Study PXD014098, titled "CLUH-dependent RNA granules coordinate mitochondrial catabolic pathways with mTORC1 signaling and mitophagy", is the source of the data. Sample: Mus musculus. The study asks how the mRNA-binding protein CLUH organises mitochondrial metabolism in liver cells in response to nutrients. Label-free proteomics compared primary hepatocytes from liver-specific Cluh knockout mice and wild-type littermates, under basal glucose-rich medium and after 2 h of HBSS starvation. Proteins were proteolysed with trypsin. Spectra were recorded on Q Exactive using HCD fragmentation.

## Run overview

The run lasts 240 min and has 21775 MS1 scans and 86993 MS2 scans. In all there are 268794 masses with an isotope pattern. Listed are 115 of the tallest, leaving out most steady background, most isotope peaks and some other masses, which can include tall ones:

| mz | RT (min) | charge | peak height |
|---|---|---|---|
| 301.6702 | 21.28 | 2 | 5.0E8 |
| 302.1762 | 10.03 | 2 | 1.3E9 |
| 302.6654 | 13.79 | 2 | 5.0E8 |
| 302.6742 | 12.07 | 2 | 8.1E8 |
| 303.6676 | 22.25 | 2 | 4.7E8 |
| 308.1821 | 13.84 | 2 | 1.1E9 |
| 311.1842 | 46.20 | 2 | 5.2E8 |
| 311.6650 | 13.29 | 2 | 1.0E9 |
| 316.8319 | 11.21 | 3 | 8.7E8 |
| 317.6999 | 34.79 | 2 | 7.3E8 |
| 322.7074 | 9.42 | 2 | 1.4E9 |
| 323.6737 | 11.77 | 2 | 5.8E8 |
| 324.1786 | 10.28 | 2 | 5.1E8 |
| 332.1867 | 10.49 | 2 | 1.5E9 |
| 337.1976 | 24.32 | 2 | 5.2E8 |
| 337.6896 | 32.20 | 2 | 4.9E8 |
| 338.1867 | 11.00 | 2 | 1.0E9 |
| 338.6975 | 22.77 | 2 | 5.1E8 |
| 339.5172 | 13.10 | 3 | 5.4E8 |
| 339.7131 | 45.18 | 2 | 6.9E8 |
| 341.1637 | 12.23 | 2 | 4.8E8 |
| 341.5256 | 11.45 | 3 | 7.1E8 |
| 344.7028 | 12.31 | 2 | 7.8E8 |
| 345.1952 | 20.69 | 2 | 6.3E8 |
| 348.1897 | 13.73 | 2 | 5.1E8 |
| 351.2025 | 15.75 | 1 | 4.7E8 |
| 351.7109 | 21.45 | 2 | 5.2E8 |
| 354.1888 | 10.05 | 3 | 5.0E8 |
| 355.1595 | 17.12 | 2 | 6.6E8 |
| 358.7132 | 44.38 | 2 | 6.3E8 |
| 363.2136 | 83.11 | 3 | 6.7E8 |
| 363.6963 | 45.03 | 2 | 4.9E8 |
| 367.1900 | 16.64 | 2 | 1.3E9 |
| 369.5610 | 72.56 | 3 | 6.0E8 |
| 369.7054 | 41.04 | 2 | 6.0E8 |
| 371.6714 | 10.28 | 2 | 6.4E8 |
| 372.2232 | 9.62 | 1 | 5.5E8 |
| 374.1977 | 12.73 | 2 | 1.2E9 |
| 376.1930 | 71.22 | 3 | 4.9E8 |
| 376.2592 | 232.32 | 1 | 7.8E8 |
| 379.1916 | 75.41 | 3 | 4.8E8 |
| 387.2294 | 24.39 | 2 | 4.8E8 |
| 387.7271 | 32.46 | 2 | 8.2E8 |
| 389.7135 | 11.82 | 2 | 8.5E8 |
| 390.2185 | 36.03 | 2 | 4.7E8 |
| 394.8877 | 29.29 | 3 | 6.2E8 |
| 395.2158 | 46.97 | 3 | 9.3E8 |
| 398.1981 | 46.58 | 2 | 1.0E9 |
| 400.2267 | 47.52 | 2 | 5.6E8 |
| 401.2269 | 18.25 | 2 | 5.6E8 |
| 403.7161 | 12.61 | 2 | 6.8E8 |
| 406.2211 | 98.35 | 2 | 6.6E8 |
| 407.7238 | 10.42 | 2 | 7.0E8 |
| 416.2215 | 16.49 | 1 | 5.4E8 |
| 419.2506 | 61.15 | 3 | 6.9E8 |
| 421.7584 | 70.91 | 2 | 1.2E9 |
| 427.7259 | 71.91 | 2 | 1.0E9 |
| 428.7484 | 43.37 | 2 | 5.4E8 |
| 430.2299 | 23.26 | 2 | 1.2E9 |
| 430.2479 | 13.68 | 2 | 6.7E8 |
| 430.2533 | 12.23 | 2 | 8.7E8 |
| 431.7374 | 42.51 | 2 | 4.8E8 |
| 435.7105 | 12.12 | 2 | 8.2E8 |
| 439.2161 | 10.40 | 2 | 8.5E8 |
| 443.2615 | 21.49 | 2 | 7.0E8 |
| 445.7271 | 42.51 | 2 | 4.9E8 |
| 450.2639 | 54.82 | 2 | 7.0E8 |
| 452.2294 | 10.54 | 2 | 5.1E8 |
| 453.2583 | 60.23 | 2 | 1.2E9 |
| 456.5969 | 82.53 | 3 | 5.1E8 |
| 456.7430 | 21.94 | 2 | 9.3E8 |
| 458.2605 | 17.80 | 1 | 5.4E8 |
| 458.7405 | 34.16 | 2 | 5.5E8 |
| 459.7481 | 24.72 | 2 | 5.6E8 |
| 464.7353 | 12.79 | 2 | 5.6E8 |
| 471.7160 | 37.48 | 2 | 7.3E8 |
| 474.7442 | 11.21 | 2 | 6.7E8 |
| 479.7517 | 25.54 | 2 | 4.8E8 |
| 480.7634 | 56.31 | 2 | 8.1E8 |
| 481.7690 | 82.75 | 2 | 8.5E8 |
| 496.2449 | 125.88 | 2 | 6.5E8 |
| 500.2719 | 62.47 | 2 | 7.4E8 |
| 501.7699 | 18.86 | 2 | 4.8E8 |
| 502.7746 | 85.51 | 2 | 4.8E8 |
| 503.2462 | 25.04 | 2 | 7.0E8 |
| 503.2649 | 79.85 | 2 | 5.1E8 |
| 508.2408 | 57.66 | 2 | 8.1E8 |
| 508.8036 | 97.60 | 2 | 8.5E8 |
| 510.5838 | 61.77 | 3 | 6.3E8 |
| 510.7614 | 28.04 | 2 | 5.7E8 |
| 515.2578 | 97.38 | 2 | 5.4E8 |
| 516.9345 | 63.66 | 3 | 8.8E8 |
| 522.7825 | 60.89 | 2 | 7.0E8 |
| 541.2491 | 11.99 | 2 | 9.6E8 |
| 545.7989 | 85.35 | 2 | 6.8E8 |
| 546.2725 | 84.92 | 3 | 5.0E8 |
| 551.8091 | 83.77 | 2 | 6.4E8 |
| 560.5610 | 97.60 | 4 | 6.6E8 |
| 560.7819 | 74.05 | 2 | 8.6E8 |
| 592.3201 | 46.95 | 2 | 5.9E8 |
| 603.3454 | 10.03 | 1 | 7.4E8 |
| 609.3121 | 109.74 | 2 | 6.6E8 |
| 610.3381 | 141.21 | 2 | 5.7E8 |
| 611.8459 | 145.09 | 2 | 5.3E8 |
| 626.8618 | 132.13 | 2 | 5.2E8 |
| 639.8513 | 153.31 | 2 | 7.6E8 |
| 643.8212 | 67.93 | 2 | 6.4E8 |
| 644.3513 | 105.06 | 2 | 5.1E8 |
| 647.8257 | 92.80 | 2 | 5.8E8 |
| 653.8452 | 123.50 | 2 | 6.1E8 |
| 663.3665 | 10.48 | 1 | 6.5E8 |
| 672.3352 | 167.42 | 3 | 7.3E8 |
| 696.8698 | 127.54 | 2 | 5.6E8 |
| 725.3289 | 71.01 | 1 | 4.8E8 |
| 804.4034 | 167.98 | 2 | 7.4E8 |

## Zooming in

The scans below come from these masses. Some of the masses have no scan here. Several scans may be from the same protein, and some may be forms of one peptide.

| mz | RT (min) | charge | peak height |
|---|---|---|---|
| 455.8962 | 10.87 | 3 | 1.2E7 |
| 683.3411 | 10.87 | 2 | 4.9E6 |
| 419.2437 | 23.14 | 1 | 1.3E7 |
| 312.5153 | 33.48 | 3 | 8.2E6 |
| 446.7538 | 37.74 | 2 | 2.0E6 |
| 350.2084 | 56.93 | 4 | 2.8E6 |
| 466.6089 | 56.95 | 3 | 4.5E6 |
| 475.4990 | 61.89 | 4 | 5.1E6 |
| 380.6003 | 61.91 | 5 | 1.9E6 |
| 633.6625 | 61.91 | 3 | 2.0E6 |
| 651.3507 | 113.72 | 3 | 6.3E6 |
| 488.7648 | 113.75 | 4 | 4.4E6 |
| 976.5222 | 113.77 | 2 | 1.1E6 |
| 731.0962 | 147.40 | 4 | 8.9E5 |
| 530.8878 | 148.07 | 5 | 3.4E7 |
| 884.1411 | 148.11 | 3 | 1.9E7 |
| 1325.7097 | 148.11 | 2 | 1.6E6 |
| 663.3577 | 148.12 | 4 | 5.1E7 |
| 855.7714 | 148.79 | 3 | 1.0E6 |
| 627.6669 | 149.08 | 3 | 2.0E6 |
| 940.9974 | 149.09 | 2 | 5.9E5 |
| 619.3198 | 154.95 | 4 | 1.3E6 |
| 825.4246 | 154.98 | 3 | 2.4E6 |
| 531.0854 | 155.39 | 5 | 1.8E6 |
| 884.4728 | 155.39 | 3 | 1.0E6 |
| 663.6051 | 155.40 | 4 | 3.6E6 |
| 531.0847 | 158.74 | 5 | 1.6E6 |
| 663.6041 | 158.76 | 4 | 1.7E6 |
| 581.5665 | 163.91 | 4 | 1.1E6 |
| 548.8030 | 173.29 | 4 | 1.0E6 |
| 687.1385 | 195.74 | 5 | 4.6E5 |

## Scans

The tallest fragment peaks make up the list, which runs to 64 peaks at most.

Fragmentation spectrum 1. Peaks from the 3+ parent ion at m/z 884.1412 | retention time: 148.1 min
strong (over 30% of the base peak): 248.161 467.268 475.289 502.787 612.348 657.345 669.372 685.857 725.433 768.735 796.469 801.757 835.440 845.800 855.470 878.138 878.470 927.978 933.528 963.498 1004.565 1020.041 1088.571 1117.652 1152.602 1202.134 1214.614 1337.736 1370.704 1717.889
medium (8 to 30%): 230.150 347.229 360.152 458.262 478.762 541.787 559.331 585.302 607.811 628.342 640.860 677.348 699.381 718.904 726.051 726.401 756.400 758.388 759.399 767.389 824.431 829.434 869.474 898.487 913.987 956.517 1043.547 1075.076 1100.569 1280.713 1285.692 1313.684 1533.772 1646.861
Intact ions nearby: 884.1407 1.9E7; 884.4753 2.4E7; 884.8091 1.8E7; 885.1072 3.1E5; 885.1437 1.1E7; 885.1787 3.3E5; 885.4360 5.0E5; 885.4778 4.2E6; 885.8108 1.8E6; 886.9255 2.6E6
Likeliest peptide: DGRISVAGVTSGNVGYLAHAIHQVTK
Probability correct: 99%
Runners-up: none close
Fragment matches: 248.16 y2, 347.23 y3, 475.29 y4, 612.35 y5, 725.43 y6, 796.47 y7, 933.53 y8, 467.27 y8^2, 1004.57 y9, 502.79 y9^2, 1117.65 y10, 559.33 y10^2, 1280.71 y11, 640.86 y11^2, 1337.74 y12, 669.37 y12^2, 718.90 y13^2, 845.80 y25^3, 628.34 b6, 699.38 b7, 756.40 b8, 855.47 b9, 956.52 b10, 478.76 b10^2, 1043.55 b11, 1100.57 b12, 1214.61 b13, 607.81 b13^2, 1313.68 b14, 657.35 b14^2, 1370.70 b15, 685.86 b15^2, 1533.77 b16, 767.39 b16^2, 1646.86 b17, 1717.89 b18, 927.98 b19^2, 963.50 b20^2, 1020.04 b21^2, 1088.57 b22^2, 1152.60 b23^2, 1202.13 b24^2, 230.15 y2-H2O, 458.26 y4-NH3, 541.79 b12-H2O^2, 677.35 b15-NH3^2, 758.39 b16-H2O^2, 1285.69 a14, 878.14 precursor-H2O^3, 878.47 precursor-NH3^3, 360.15 int(TSGN)

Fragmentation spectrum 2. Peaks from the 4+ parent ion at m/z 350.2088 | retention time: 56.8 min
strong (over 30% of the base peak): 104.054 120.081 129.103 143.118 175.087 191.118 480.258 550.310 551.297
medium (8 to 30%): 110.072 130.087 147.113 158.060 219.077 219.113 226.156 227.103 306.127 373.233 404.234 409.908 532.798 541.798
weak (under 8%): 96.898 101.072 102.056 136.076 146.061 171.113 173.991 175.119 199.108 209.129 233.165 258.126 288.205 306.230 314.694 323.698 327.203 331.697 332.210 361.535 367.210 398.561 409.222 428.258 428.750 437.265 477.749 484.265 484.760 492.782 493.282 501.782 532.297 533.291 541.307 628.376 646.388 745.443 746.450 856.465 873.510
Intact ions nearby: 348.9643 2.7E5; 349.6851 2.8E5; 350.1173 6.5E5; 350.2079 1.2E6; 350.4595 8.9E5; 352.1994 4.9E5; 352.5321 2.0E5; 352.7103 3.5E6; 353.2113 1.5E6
Likeliest peptide: GLKPEQVERLTK
Probability correct: 99%
Runners-up: none close
Fragment matches: 147.11 y1, 646.39 y5, 323.70 y5^2, 373.23 y6^2, 873.51 y7, 437.27 y7^2, 501.78 y8^2, 550.31 y9^2, 367.21 y9^3, 409.91 y10^3, 171.11 b2, 129.10 y1-H2O, 130.09 y1-NH3, 628.38 y5-H2O, 314.69 y5-H2O^2, 428.26 y7-H2O^2, 428.75 y7-NH3^2, 492.78 y8-H2O^2, 541.31 y9-H2O^2, 541.80 y9-NH3^2, 143.12 a2, 101.07 Q immonium, 102.06 E immonium, 493.28 y8-H2O^2+i

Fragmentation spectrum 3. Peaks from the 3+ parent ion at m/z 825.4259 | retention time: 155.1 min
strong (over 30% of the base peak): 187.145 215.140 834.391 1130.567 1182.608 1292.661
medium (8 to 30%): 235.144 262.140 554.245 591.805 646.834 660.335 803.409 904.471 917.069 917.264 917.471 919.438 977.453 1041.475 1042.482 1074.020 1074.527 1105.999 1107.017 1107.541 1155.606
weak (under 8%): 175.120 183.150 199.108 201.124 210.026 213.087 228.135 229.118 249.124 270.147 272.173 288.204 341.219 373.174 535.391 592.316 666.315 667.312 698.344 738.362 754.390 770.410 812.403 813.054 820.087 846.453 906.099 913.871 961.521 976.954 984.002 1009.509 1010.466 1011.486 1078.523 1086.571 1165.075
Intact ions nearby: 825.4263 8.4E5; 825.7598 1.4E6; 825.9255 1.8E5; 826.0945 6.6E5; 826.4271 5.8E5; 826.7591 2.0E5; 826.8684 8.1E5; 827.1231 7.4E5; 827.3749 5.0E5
Likeliest peptide: TILEDENRLAHPFSLAIYEDK
Probability correct: 99%
Runners-up: none close
Fragment matches: 262.14 y2, 554.25 y4, 738.36 y6, 1182.61 y10, 591.81 y10^2, 660.34 y11^2, 1009.51 y17^2, 1074.02 y18^2, 1130.57 y19^2, 215.14 b2, 1155.61 b10, 1292.66 b11, 646.83 b11^2, 812.40 b14^2, 904.47 b16^2, 373.17 y3-H2O, 803.41 b14-H2O^2, 187.15 a2, 201.12 int(SL), 1074.53 y18^2+i

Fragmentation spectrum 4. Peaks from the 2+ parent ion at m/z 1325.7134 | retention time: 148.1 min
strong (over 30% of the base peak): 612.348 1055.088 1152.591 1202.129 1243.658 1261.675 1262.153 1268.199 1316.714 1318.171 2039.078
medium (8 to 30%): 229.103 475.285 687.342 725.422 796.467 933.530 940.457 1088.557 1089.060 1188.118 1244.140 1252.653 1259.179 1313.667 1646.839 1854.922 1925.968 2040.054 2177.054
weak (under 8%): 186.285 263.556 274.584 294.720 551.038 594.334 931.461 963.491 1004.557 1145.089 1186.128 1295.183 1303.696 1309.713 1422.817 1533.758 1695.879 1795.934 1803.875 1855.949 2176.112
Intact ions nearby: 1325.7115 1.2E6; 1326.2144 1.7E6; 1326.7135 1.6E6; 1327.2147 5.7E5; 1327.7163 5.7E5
The same neutral mass as scan 1, at another charge and at about the same time. Shared peaks include that scan's b23^2, b24^2, y4, y5, y6, y7, y8 and y9.
Likeliest peptide: DGRISVAGVTSGNVGYLAHAIHQVTK
Probability correct: 99%
Runners-up: none close
Fragment matches: 475.29 y4, 612.35 y5, 725.42 y6, 796.47 y7, 933.53 y8, 1004.56 y9, 1795.93 y17, 1268.20 y25^2, 1313.67 b14, 1533.76 b16, 1646.84 b17, 1854.92 b19, 1925.97 b20, 963.49 b20^2, 2039.08 b21, 2176.11 b22, 1088.56 b22^2, 1152.59 b23^2, 1202.13 b24^2, 1252.65 b25^2, 594.33 y5-H2O, 1259.18 y25-H2O^2, 1243.66 b25-H2O^2, 1244.14 b25-NH3^2, 1316.71 precursor-H2O^2, 1089.06 b22^2+i

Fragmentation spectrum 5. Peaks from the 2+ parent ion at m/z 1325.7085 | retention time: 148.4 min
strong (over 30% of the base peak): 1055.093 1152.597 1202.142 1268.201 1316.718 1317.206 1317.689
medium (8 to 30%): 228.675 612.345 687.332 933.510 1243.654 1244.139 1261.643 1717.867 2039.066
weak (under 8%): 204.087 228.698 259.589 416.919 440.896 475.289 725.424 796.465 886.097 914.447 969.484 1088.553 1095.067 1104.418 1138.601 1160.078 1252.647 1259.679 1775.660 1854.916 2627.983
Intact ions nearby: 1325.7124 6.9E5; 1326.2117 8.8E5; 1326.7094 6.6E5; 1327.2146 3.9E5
Same neutral mass as scan 1, at another charge and at about the same time. Recurring here: that scan's b22^2, b23^2, b24^2, y4, y5, y6, y7 and y8.
Likeliest peptide: DGRISVAGVTSGNVGYLAHAIHQVTK
Probability correct: 90%
Runners-up: none close
Fragment matches: 475.29 y4, 612.35 y5, 725.42 y6, 796.47 y7, 933.51 y8, 1268.20 y25^2, 1717.87 b18, 1854.92 b19, 2039.07 b21, 1088.55 b22^2, 1152.60 b23^2, 1202.14 b24^2, 1252.65 b25^2, 1259.68 y25-NH3^2, 1243.65 b25-H2O^2, 1244.14 b25-NH3^2, 1316.72 precursor-H2O^2, 1317.21 precursor-NH3^2

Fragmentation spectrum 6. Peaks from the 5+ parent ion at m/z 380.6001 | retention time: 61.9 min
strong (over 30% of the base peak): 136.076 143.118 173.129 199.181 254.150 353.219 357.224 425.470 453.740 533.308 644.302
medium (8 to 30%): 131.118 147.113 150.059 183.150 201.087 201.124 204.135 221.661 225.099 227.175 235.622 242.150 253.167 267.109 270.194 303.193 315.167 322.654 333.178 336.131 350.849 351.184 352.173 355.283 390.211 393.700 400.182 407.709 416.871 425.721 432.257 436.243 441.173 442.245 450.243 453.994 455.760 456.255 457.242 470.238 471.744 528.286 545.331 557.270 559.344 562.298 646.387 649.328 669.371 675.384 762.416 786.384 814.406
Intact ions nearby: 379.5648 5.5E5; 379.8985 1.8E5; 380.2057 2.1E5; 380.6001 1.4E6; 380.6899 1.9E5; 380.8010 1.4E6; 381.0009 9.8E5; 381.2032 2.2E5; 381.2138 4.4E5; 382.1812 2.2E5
Likeliest peptide: SLRIYESHVGISSHEGK
Probability correct: 99%
Runners-up: none close
Fragment matches: 147.11 y1, 204.14 y2, 333.18 y3, 470.24 y4, 235.62 y4^2, 557.27 y5, 644.30 y6, 322.65 y6^2, 814.41 y8, 407.71 y8^2, 457.24 y9^2, 350.85 y10^3, 201.12 b2, 357.22 b3, 762.42 b6, 315.17 y3-H2O, 173.13 a2, 441.17 int(SSHE), 562.30 int(RIYE), 136.08 Y immonium, 351.18 y10^3+i

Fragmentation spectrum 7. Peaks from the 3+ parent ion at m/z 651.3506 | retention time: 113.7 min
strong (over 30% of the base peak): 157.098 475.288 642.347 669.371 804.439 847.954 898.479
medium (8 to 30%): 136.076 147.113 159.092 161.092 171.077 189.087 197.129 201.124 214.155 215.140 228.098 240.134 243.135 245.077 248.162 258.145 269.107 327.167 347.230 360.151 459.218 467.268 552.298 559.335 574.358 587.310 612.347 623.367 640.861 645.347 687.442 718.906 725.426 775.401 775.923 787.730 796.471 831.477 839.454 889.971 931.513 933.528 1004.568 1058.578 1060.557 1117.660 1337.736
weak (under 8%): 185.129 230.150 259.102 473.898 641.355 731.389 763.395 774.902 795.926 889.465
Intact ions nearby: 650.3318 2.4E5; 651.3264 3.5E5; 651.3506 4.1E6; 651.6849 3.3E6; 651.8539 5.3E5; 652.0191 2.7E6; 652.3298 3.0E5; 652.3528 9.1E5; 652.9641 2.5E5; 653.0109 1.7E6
Relative to scan 1, this peptide measures about 698.37 Da lighter. Recurring here: that scan's y8, y8^2, y9, y10, y11^2, y12, y12^2 and y13^2. Shifted by that mass: that scan's b9 to 157.10 (b2 here), b10 to 258.15 (b3 here).
Likeliest peptide: GVTSGNVGYLAHAIHQVTK
Probability correct: 99%
Runners-up: none close
Fragment matches: 147.11 y1, 248.16 y2, 347.23 y3, 475.29 y4, 612.35 y5, 725.43 y6, 796.47 y7, 933.53 y8, 467.27 y8^2, 1004.57 y9, 1117.66 y10, 640.86 y11^2, 1337.74 y12, 669.37 y12^2, 718.91 y13^2, 775.92 y14^2, 804.44 y15^2, 847.95 y16^2, 898.48 y17^2, 157.10 b2, 258.15 b3, 795.93 y15-NH3^2, 889.47 y17-H2O^2, 889.97 y17-NH3^2, 240.13 b3-H2O, 327.17 b4-H2O, 230.15 a3, 645.35 precursor-H2O^3, 161.09 int(TS-CO), 171.08 int(TS-H2O), 185.13 int(LA), 189.09 int(TS), 201.12 int(VT), 360.15 int(TSGN), 136.08 Y immonium

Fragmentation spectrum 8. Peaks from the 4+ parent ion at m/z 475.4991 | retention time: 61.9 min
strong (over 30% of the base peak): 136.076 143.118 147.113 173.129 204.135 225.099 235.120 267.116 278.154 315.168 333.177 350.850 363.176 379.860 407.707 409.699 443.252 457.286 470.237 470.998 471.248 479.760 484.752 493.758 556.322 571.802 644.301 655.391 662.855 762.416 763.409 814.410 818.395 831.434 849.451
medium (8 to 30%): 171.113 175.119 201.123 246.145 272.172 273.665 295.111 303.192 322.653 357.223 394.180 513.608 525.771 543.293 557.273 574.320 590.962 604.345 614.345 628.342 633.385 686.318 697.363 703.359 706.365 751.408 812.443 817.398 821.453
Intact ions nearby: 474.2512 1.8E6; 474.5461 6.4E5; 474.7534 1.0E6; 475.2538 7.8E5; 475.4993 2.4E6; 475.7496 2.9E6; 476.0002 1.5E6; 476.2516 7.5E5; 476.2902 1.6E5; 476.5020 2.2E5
The same neutral mass as scan 6, in a different charge state and at about the same time. Shared peaks include scan 6's y3, y4, y5, y6, y6^2, y8, y8^2 and y10^3.
Likeliest peptide: SLRIYESHVGISSHEGK
Probability correct: 99%
Runners-up: none close
Fragment matches: 147.11 y1, 204.14 y2, 333.18 y3, 470.24 y4, 557.27 y5, 644.30 y6, 322.65 y6^2, 814.41 y8, 407.71 y8^2, 525.77 y10^2, 350.85 y10^3, 379.86 y11^3, 201.12 b2, 357.22 b3, 762.42 b6, 849.45 b7, 493.76 b8^2, 543.29 b9^2, 571.80 b10^2, 628.34 b11^2, 315.17 y3-H2O, 831.43 b7-H2O, 484.75 b8-H2O^2, 662.86 b12-H2O^2, 706.37 b13-H2O^2, 173.13 a2, 821.45 a7, 471.00 precursor-H2O^4, 143.12 int(GI-CO), 171.11 int(GI), 225.10 int(SH), 136.08 Y immonium, 471.25 precursor-H2O^4+i

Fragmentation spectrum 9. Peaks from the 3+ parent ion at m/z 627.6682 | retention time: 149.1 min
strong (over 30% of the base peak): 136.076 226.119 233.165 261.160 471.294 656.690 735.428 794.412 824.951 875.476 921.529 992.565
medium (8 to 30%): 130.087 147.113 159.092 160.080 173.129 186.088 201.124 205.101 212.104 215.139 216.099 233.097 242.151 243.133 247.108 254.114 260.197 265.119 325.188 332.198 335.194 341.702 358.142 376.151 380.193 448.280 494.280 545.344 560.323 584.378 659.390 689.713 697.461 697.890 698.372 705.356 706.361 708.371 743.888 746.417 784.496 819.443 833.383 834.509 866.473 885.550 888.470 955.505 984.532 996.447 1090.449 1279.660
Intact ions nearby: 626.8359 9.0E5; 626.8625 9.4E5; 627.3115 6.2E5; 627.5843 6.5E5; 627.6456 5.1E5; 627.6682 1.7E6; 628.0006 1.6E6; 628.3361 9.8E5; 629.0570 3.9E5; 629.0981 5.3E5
Likeliest peptide: MTLDRSEYTSLLPNLK
Probability correct: 99%
Runners-up: none close
Fragment matches: 147.11 y1, 260.20 y2, 471.29 y4, 584.38 y5, 697.46 y6, 784.50 y7, 885.55 y8, 824.95 y14^2, 875.48 y15^2, 233.10 b2, 833.38 b7, 996.45 b8, 130.09 y1-NH3, 866.47 y15-H2O^2, 205.10 a2, 325.19 int(LPN), 136.08 Y immonium
Another precursor seems to contribute: FLASVSTVLTSK, 2+, precursor 626.86. Ions: 261.16 b2, 332.20 b3, 335.19 y3, 448.28 y4, 735.43 y7, 921.53 y9, 992.57 y10

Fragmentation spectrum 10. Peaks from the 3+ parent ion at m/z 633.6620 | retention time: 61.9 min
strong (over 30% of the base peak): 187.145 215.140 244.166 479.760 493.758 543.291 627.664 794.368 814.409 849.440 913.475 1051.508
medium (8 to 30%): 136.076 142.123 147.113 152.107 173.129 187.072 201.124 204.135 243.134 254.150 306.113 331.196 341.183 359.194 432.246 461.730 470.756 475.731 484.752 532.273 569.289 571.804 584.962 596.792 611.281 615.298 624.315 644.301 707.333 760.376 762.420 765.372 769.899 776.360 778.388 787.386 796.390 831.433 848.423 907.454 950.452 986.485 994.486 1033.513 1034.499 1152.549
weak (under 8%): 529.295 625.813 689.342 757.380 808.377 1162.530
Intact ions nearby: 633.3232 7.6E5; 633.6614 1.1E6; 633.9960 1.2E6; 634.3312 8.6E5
The same neutral mass as scan 6, at another charge and at about the same time. The peaks in common include that scan's b2, b6, y1, y2, y6 and y8.
Likeliest peptide: SLRIYESHVGISSHEGK
Probability correct: 99%
Runners-up: none close
Fragment matches: 147.11 y1, 204.14 y2, 644.30 y6, 757.38 y7, 814.41 y8, 913.48 y9, 569.29 y11^2, 201.12 b2, 762.42 b6, 849.44 b7, 493.76 b8^2, 543.29 b9^2, 571.80 b10^2, 848.42 b15^2, 796.39 y8-H2O, 1033.51 y10-NH3, 831.43 b7-H2O, 484.75 b8-H2O^2, 173.13 a2, 627.66 precursor-H2O^3, 136.08 Y immonium

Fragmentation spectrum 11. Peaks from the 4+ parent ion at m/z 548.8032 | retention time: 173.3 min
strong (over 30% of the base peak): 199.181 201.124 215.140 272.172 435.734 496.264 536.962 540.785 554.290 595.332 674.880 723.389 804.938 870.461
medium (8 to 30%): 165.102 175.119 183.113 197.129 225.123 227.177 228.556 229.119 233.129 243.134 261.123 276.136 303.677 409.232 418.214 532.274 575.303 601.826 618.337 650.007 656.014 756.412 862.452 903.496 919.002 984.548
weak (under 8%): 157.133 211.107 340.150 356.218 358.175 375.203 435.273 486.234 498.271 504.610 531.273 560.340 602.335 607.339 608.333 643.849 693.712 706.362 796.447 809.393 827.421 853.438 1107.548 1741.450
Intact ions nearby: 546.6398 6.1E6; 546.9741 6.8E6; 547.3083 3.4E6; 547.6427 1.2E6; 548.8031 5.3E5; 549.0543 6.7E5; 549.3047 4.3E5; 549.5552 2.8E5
Likeliest peptide: LLEIDPYLKPFAADFQRR
Probability correct: 99%
Runners-up: none close
Fragment matches: 175.12 y1, 303.68 y4^2, 554.29 y9^2, 618.34 y10^2, 674.88 y11^2, 756.41 y12^2, 504.61 y12^3, 804.94 y13^2, 536.96 y13^3, 862.45 y14^2, 575.30 y14^3, 919.00 y15^2, 656.01 y16^3, 693.71 y17^3, 227.18 b2, 356.22 b3, 199.18 a2

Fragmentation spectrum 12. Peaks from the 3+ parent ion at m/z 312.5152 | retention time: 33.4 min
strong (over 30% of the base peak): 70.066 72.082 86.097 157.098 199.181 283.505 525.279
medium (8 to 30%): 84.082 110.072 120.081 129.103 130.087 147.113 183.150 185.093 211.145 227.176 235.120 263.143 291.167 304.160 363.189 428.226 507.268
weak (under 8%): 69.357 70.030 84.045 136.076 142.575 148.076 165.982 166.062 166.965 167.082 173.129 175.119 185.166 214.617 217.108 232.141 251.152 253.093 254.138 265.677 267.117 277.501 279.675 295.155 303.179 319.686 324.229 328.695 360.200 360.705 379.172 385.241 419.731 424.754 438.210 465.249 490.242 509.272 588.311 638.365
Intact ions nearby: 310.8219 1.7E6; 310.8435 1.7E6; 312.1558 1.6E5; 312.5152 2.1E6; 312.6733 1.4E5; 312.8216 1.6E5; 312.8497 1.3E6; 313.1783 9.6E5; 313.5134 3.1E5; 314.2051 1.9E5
Likeliest peptide: SPLIPHGSK
Probability correct: 99%
Runners-up: none close
Fragment matches: 147.11 y1, 291.17 y3, 428.23 y4, 214.62 y4^2, 525.28 y5, 263.14 y5^2, 638.37 y6, 319.69 y6^2, 424.75 y8^2, 283.51 y8^3, 185.09 b2, 129.10 y1-H2O, 130.09 y1-NH3, 507.27 y5-H2O, 254.14 y5-H2O^2, 167.08 b2-H2O, 157.10 a2, 183.15 int(PL-CO), 199.18 int(LI-CO), 211.15 int(PL), 227.18 int(LI), 235.12 int(PH), 324.23 int(PLI), 379.17 int(PHGS), 70.07 P immonium, 84.08 K-NH3 immonium, 86.10 L/I immonium, 110.07 H immonium

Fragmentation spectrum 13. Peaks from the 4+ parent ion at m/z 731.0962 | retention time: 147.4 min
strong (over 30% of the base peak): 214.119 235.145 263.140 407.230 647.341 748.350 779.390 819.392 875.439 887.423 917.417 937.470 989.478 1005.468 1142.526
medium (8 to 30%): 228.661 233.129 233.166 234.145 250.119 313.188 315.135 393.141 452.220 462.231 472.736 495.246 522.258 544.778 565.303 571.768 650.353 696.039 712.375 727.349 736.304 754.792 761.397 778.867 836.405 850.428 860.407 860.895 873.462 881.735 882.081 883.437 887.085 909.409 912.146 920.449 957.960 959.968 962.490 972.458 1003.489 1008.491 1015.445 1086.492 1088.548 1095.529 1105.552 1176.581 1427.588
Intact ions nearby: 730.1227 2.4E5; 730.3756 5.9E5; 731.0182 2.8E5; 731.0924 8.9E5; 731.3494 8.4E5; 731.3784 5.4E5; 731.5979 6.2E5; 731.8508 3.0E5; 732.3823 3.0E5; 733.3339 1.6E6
Likeliest peptide: YVVRENNNVNYDWIHWAPEDPYK
Probability correct: 99%
Runners-up: none close
Fragment matches: 407.23 y3, 522.26 y4, 748.35 y6, 819.39 y7, 1005.47 y8, 1142.53 y9, 571.77 y9^2, 778.87 y12^2, 860.41 y13^2, 917.42 y14^2, 887.09 y21^3, 263.14 b2, 761.40 b6, 875.44 b7, 989.48 b8, 495.25 b8^2, 1088.55 b9, 544.78 b9^2, 957.96 y15-H2O^2, 1015.45 y16-NH3^2, 972.46 b8-NH3, 235.15 a2, 214.12 int(NV), 393.14 int(NYD), 887.42 y21^3+i

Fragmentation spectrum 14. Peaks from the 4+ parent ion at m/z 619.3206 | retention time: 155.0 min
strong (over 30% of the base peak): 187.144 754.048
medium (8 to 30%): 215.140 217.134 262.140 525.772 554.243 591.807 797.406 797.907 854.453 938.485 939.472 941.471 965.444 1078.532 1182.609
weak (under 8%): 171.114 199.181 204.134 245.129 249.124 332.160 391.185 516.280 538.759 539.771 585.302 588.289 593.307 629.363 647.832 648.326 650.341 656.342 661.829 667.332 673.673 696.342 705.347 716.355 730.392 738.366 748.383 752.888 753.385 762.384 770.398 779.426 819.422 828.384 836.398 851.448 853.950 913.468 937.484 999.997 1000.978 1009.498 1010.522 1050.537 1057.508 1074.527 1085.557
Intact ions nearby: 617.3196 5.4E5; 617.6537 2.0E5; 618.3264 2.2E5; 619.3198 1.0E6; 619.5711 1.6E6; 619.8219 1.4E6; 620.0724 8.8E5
Same neutral mass as scan 3, in a different charge state and at about the same time. The peaks in common include scan 3's b2, y2, y4, y6, y10, y10^2 and y17^2.
Likeliest peptide: TILEDENRLAHPFSLAIYEDK
Probability correct: 99%
Runners-up: none close
Fragment matches: 262.14 y2, 391.19 y3, 554.24 y4, 667.33 y5, 738.37 y6, 851.45 y7, 938.49 y8, 1085.56 y9, 1182.61 y10, 591.81 y10^2, 1009.50 y17^2, 716.36 y18^3, 754.05 y19^3, 215.14 b2, 187.14 a2, 217.13 int(PF-CO), 245.13 int(PF), 332.16 int(PFS), 516.28 int(PFSLA), 629.36 int(PFSLAI)

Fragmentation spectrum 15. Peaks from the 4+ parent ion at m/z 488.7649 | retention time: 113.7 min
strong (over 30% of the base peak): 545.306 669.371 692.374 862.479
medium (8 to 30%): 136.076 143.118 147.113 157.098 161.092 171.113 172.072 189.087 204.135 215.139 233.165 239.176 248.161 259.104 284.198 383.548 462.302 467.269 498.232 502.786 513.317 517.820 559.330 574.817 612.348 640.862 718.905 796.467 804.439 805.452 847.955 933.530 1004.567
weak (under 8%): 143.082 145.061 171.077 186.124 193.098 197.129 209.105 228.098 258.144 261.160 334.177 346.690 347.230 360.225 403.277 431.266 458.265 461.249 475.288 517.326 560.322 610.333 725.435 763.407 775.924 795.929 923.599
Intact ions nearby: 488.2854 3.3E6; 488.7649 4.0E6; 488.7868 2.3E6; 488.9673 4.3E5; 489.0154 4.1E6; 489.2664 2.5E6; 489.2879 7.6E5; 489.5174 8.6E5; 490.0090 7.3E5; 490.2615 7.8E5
The same neutral mass as scan 7, in a different charge state and at about the same time. Recurring here: scan 7's y8^2, y9, y11^2, y12^2, y13^2, y14^2, y15^2 and y16^2.
Likeliest peptide: GVTSGNVGYLAHAIHQVTK
Probability correct: 99%
Runners-up: none close
Fragment matches: 147.11 y1, 248.16 y2, 347.23 y3, 475.29 y4, 612.35 y5, 725.44 y6, 796.47 y7, 933.53 y8, 467.27 y8^2, 1004.57 y9, 502.79 y9^2, 559.33 y10^2, 640.86 y11^2, 669.37 y12^2, 718.91 y13^2, 775.92 y14^2, 804.44 y15^2, 847.96 y16^2, 157.10 b2, 258.14 b3, 458.27 y4-NH3, 795.93 y15-NH3^2, 498.23 b6-H2O, 259.10 int(SGN), 334.18 int(GYL), 136.08 Y immonium

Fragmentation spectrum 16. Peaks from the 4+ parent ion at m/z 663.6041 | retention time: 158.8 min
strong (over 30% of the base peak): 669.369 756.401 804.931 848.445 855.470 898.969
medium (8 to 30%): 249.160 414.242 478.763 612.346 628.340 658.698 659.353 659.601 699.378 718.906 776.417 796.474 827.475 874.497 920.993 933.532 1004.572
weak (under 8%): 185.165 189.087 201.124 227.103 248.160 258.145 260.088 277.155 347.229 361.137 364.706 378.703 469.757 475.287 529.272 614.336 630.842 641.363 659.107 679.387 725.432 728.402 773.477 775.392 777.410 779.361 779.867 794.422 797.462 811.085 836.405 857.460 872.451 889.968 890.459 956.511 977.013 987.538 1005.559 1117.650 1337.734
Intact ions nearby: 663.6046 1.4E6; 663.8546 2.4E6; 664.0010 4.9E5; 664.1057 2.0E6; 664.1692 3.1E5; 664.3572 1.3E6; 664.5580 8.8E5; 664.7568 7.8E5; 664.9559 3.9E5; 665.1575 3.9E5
Compared with scan 4, the neutral mass is about 0.98 Da heavier. Recurring here: that scan's y4, y5, y6, y7, y8 and y9.
Likeliest peptide: DGRISVAGVTSGN(deam)VGYLAHAIHQVTK
Probability correct: 99%
Runners-up: none close
Fragment matches: 248.16 y2, 347.23 y3, 475.29 y4, 612.35 y5, 725.43 y6, 796.47 y7, 933.53 y8, 1004.57 y9, 1117.65 y10, 1337.73 y12, 669.37 y12^2, 718.91 y13^2, 776.42 y14^2, 804.93 y15^2, 848.45 y16^2, 898.97 y17^2, 977.01 y19^2, 529.27 b5, 628.34 b6, 699.38 b7, 756.40 b8, 378.70 b8^2, 855.47 b9, 956.51 b10, 478.76 b10^2, 987.54 y9-NH3, 889.97 y17-H2O^2, 890.46 y17-NH3^2, 469.76 b10-H2O^2, 728.40 a8, 827.48 a9, 659.11 precursor-H2O^4, 659.35 precursor-NH3^4, 189.09 int(TS), 201.12 int(IS), 249.16 int(YL-CO), 258.15 int(SVA), 260.09 int(SGN(deam)), 277.16 int(YL), 361.14 int(TSGN(deam)), 659.60 precursor-NH3^4+i

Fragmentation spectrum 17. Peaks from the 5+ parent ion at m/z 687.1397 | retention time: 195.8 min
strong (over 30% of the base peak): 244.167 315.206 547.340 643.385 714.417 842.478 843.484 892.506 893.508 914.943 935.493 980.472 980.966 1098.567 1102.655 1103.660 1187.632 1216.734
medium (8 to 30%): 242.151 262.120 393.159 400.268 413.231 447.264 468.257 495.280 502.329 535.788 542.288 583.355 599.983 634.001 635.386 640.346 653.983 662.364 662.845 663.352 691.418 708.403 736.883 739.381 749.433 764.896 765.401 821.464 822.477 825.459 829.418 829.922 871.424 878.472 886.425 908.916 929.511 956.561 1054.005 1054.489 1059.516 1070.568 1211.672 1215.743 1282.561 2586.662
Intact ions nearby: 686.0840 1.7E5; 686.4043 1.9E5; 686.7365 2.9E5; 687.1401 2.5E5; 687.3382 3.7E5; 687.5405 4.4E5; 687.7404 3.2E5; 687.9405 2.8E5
Likeliest peptide: LITHGLGGEGYLNFMGNEFGHPEWLDFPRK
Probability correct: 99%
Runners-up: none close
Fragment matches: 400.27 y3, 547.34 y4, 662.36 y5, 1187.63 y9, 662.85 y10^2, 764.90 y12^2, 829.42 y13^2, 886.43 y14^2, 914.94 y15^2, 980.47 y16^2, 653.98 y16^3, 1054.01 y17^2, 635.39 b6, 749.43 b8, 878.47 b9, 935.49 b10, 468.26 b10^2, 1098.57 b11, 663.35 b13^2, 736.88 b14^2, 1054.49 b20^2, 447.26 b4-H2O, 1070.57 a11, 393.16 int(NFM), 765.40 y12^2+i, 829.92 y13^2+i, 980.97 y16^2+i
Another precursor seems to contribute: LVHPNFIAPLLQASAAVAPK, 3+, precursor 686.40. Ions: 244.17 y2, 315.21 y3, 714.42 y8, 821.46 b7, 842.48 y9, 892.51 b8

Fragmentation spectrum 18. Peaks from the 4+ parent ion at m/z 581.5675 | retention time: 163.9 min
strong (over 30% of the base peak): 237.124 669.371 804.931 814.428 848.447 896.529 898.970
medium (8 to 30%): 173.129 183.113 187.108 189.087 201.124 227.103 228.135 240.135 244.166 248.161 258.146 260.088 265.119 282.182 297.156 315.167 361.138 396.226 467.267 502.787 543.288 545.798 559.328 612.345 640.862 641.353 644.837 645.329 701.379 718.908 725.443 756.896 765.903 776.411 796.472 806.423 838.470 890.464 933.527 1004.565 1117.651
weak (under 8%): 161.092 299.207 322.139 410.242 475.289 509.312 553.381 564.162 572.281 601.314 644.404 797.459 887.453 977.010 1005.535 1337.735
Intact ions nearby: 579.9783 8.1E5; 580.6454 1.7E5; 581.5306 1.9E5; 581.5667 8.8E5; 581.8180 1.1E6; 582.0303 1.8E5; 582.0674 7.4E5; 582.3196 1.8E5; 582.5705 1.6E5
Against scan 16, the neutral mass is about 328.15 Da lighter. Recurring here: scan 16's y12, y12^2, y13^2, y14^2, y15^2, y16^2, y17^2 and y19^2. Moved by the same mass: that scan's b5 to 201.12 (b2 here).
Likeliest peptide: ISVAGVTSGN(deam)VGYLAHAIHQVTK
Probability correct: 98%
Runners-up: none close
Fragment matches: 248.16 y2, 475.29 y4, 612.35 y5, 796.47 y7, 933.53 y8, 467.27 y8^2, 1004.57 y9, 502.79 y9^2, 1117.65 y10, 559.33 y10^2, 640.86 y11^2, 1337.74 y12, 669.37 y12^2, 718.91 y13^2, 776.41 y14^2, 804.93 y15^2, 848.45 y16^2, 898.97 y17^2, 977.01 y19^2, 201.12 b2, 887.45 b10, 890.46 y17-NH3^2, 183.11 b2-H2O, 282.18 b3-H2O, 410.24 b5-H2O, 509.31 b6-H2O, 173.13 a2, 161.09 int(TS-CO), 187.11 int(SV), 189.09 int(TS), 228.14 int(QV), 240.14 int(SVA-H2O), 258.15 int(SVA), 260.09 int(SGN(deam)), 315.17 int(SVAG), 361.14 int(TSGN(deam))

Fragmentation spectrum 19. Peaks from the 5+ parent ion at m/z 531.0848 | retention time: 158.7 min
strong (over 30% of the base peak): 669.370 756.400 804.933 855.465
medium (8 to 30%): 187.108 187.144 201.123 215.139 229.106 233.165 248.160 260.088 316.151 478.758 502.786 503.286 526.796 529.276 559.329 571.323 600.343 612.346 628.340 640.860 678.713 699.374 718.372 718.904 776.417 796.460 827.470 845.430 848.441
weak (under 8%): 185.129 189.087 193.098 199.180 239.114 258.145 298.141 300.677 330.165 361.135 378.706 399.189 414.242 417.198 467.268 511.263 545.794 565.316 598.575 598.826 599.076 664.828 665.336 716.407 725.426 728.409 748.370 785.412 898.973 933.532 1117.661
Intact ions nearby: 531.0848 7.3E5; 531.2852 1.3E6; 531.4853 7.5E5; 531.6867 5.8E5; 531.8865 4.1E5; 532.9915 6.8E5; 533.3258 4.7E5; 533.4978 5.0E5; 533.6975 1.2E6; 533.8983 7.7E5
The same neutral mass as scan 16, in a different charge state and at about the same time. Recurring here: that scan's y8, y10, y12^2, y13^2, y14^2, y15^2, y16^2 and y17^2.
Likeliest peptide: DGRISVAGVTSGN(deam)VGYLAHAIHQVTK
Probability correct: 98%
Runners-up: none close
Fragment matches: 248.16 y2, 612.35 y5, 725.43 y6, 796.46 y7, 933.53 y8, 467.27 y8^2, 502.79 y9^2, 1117.66 y10, 559.33 y10^2, 640.86 y11^2, 669.37 y12^2, 718.90 y13^2, 776.42 y14^2, 804.93 y15^2, 848.44 y16^2, 898.97 y17^2, 529.28 b5, 628.34 b6, 699.37 b7, 756.40 b8, 378.71 b8^2, 855.47 b9, 478.76 b10^2, 511.26 b5-H2O, 600.34 a6, 728.41 a8, 827.47 a9, 185.13 int(LA), 187.11 int(SV), 189.09 int(TS), 201.12 int(IS), 258.15 int(SVA), 260.09 int(SGN(deam)), 361.14 int(TSGN(deam))

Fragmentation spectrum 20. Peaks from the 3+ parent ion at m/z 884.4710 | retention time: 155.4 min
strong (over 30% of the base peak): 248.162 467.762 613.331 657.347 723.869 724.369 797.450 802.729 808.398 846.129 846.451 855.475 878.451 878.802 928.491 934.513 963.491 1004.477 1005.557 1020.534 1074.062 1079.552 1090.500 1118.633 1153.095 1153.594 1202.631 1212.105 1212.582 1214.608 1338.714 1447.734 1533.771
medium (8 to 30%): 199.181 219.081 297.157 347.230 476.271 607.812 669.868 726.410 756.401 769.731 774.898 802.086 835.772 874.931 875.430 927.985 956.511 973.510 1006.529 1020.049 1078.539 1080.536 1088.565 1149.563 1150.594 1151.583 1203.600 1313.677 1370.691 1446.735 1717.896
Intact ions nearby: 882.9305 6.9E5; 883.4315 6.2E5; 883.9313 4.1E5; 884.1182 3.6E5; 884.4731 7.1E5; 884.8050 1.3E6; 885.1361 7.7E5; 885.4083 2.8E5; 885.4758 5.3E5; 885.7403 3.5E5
The same neutral mass as scan 19, at another charge, but 3 min earlier. A modification may sit on another residue here, which would move the fragments between the two sites. Shared peaks include that scan's b8, b9 and y2.
Likeliest peptide: DGRISVAGVTSGNVGYLAHAIHQ(deam)VTK
Probability correct: 98%
Runners-up: none close
Fragment matches: 248.16 y2, 347.23 y3, 476.27 y4, 613.33 y5, 726.41 y6, 797.45 y7, 934.51 y8, 467.76 y8^2, 1005.56 y9, 1118.63 y10, 1338.71 y12, 669.87 y12^2, 846.13 y25^3, 756.40 b8, 855.48 b9, 956.51 b10, 1214.61 b13, 607.81 b13^2, 1313.68 b14, 657.35 b14^2, 1370.69 b15, 1533.77 b16, 1717.90 b18, 927.99 b19^2, 963.49 b20^2, 1020.05 b21^2, 1088.57 b22^2, 1153.10 b23^2, 1202.63 b24^2, 1153.59 y23-NH3^2, 1079.55 b22-H2O^2, 878.45 precursor-H2O^3, 878.80 precursor-NH3^3, 928.49 b19^2+i

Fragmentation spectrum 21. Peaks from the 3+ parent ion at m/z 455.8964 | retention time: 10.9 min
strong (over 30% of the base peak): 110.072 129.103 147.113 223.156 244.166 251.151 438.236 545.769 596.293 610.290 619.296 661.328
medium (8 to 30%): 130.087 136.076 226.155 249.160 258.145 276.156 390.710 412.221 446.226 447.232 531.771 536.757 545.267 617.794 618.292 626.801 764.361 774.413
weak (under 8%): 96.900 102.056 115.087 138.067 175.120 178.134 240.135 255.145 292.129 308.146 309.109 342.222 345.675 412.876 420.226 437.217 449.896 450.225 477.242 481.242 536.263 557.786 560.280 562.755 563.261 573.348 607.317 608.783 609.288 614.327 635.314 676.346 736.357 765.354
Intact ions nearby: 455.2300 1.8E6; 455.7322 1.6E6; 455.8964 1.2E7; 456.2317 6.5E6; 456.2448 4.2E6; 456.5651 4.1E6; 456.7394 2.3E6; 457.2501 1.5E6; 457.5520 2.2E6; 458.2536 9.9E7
Likeliest peptide: LYQRDREEEK
Probability correct: 99%
Runners-up: none close
Fragment matches: 147.11 y1, 276.16 y2, 345.68 y5^2, 545.27 y8^2, 626.80 y9^2, 676.35 b5, 481.24 b7^2, 545.77 b8^2, 610.29 b9^2, 129.10 y1-H2O, 130.09 y1-NH3, 258.15 y2-H2O, 536.26 y8-H2O^2, 617.79 y9-H2O^2, 618.29 y9-NH3^2, 249.16 a2, 449.90 precursor-H2O^3, 450.23 precursor-NH3^3, 563.26 int(YQRD), 102.06 E immonium, 136.08 Y immonium

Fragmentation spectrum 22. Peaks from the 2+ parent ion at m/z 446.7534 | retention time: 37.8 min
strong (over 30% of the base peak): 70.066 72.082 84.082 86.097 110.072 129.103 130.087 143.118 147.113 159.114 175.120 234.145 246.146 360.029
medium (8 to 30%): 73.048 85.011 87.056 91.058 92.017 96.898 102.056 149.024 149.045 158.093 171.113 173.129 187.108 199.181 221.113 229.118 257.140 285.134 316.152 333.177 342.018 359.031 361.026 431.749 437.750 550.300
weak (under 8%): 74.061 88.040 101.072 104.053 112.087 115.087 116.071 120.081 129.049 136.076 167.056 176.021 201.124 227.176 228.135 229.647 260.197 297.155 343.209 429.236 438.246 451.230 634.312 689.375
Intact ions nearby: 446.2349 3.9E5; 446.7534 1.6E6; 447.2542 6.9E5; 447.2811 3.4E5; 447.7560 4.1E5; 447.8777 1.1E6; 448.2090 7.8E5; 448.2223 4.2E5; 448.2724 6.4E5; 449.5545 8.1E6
Likeliest peptide: SVRVFER
Probability correct: 95%
Runners-up: none close
Fragment matches: 175.12 y1, 451.23 y3, 550.30 y4, 187.11 b2, 343.21 b3, 158.09 y1-NH3, 689.38 y5-NH3, 159.11 a2, 437.75 precursor-H2O^2, 438.25 precursor-NH3^2, 72.08 V immonium, 102.06 E immonium, 112.09 R-NH3 immonium, 120.08 F immonium

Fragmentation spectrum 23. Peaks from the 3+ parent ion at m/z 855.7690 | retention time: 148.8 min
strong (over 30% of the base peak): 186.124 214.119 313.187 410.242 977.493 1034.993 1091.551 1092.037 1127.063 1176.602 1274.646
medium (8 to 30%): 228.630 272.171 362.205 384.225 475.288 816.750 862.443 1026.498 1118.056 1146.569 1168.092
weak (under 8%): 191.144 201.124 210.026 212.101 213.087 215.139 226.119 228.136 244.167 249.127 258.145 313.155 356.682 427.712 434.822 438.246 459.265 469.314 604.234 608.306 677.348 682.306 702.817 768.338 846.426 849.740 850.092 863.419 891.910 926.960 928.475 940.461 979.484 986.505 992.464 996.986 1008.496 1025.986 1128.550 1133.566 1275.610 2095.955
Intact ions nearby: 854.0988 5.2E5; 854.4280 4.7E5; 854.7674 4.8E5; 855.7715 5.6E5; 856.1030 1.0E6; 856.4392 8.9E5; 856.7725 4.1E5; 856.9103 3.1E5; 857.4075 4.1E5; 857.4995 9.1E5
Likeliest peptide: NVVALDTEVTNNRIYWSDLSQK
Probability correct: 99%
Runners-up: none close
Fragment matches: 362.21 y3, 475.29 y4, 677.35 y6, 863.42 y7, 1026.50 y8, 862.44 y14^2, 926.96 y15^2, 977.49 y16^2, 1034.99 y17^2, 1091.55 y18^2, 1127.06 y19^2, 1176.60 y20^2, 214.12 b2, 313.19 b3, 384.23 b4, 258.15 y2-NH3, 1008.50 y8-H2O, 1025.99 y17-H2O^2, 1118.06 y19-H2O^2, 1168.09 y20-NH3^2, 979.48 b17-H2O^2, 186.12 a2, 850.09 precursor-NH3^3, 201.12 int(VT)

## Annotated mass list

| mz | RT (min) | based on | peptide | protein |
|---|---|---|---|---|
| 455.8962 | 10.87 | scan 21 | LYQRDREEEK | Dguok |
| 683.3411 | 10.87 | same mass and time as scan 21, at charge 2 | LYQRDREEEK | Dguok |
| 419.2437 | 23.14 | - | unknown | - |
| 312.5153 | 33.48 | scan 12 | SPLIPHGSK | Gbe1 |
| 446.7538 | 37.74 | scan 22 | SVRVFER | Dguok (or a close relative) |
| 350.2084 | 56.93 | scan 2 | GLKPEQVERLTK | Got2 |
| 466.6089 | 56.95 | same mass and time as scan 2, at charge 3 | GLKPEQVERLTK | Got2 |
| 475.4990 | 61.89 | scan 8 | SLRIYESHVGISSHEGK | Gbe1 |
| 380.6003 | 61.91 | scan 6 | SLRIYESHVGISSHEGK | Gbe1 |
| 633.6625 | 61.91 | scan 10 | SLRIYESHVGISSHEGK | Gbe1 |
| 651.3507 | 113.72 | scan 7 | GVTSGNVGYLAHAIHQVTK | Got2 |
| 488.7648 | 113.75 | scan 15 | GVTSGNVGYLAHAIHQVTK | Got2 |
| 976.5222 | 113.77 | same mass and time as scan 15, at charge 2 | GVTSGNVGYLAHAIHQVTK | Got2 |
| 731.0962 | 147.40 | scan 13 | YVVRENNNVNYDWIHWAPEDPYK | Gbe1 |
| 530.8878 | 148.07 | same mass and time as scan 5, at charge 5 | DGRISVAGVTSGNVGYLAHAIHQVTK | Got2 |
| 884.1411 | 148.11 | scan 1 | DGRISVAGVTSGNVGYLAHAIHQVTK | Got2 |
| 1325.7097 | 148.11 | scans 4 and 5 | DGRISVAGVTSGNVGYLAHAIHQVTK | Got2 |
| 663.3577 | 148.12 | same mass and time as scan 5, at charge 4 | DGRISVAGVTSGNVGYLAHAIHQVTK | Got2 |
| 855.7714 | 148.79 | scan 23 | NVVALDTEVTNNRIYWSDLSQK | Ldlr |
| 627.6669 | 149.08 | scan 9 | MTLDRSEYTSLLPNLK | Ldlr |
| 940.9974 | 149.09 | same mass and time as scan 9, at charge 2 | MTLDRSEYTSLLPNLK | Ldlr |
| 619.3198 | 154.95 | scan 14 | TILEDENRLAHPFSLAIYEDK | Ldlr |
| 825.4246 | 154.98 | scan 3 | TILEDENRLAHPFSLAIYEDK | Ldlr |
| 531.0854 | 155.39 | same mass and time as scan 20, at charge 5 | DGRISVAGVTSGNVGYLAHAIHQ(deam)VTK | Got2 |
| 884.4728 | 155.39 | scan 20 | DGRISVAGVTSGNVGYLAHAIHQ(deam)VTK | Got2 |
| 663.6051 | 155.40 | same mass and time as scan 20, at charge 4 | DGRISVAGVTSGNVGYLAHAIHQ(deam)VTK | Got2 |
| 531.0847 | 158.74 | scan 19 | DGRISVAGVTSGN(deam)VGYLAHAIHQVTK | Got2 |
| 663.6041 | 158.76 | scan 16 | DGRISVAGVTSGN(deam)VGYLAHAIHQVTK | Got2 |
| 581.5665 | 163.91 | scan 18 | ISVAGVTSGN(deam)VGYLAHAIHQVTK | Got2 |
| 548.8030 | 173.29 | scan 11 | LLEIDPYLKPFAADFQRR | Gbe1 |
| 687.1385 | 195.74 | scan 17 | LITHGLGGEGYLNFMGNEFGHPEWLDFPRK | Gbe1 |

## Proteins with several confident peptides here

- Scans 1, 2, 4, 5, 7, 15, 16, 18, 19 and 20: 4 peptides of Aspartate aminotransferase, mitochondrial (Got2, P05202). These scans cover residues 385-396 and 405-430 of its 430 residues.
- Scans 3, 9, 14 and 23: 3 peptides of Low-density lipoprotein receptor (Ldlr, P35951). These scans cover residues 413-450 and 597-617 of its 862 residues.
- Scans 6, 8, 10, 11, 12, 13 and 17: 5 peptides of 1,4-alpha-glucan-branching enzyme (Gbe1, Q9D6Y9). These scans cover residues 31-48, 133-141, 163-185, 196-212 and 525-554 of its 702 residues.
- Scans 21 and 22: 2 peptides of Deoxyguanosine kinase, mitochondrial (Dguok, Q9QX60). These scans cover residues 136-142 and 203-212 of its 277 residues. 1 of the peptides could also come from a close relative.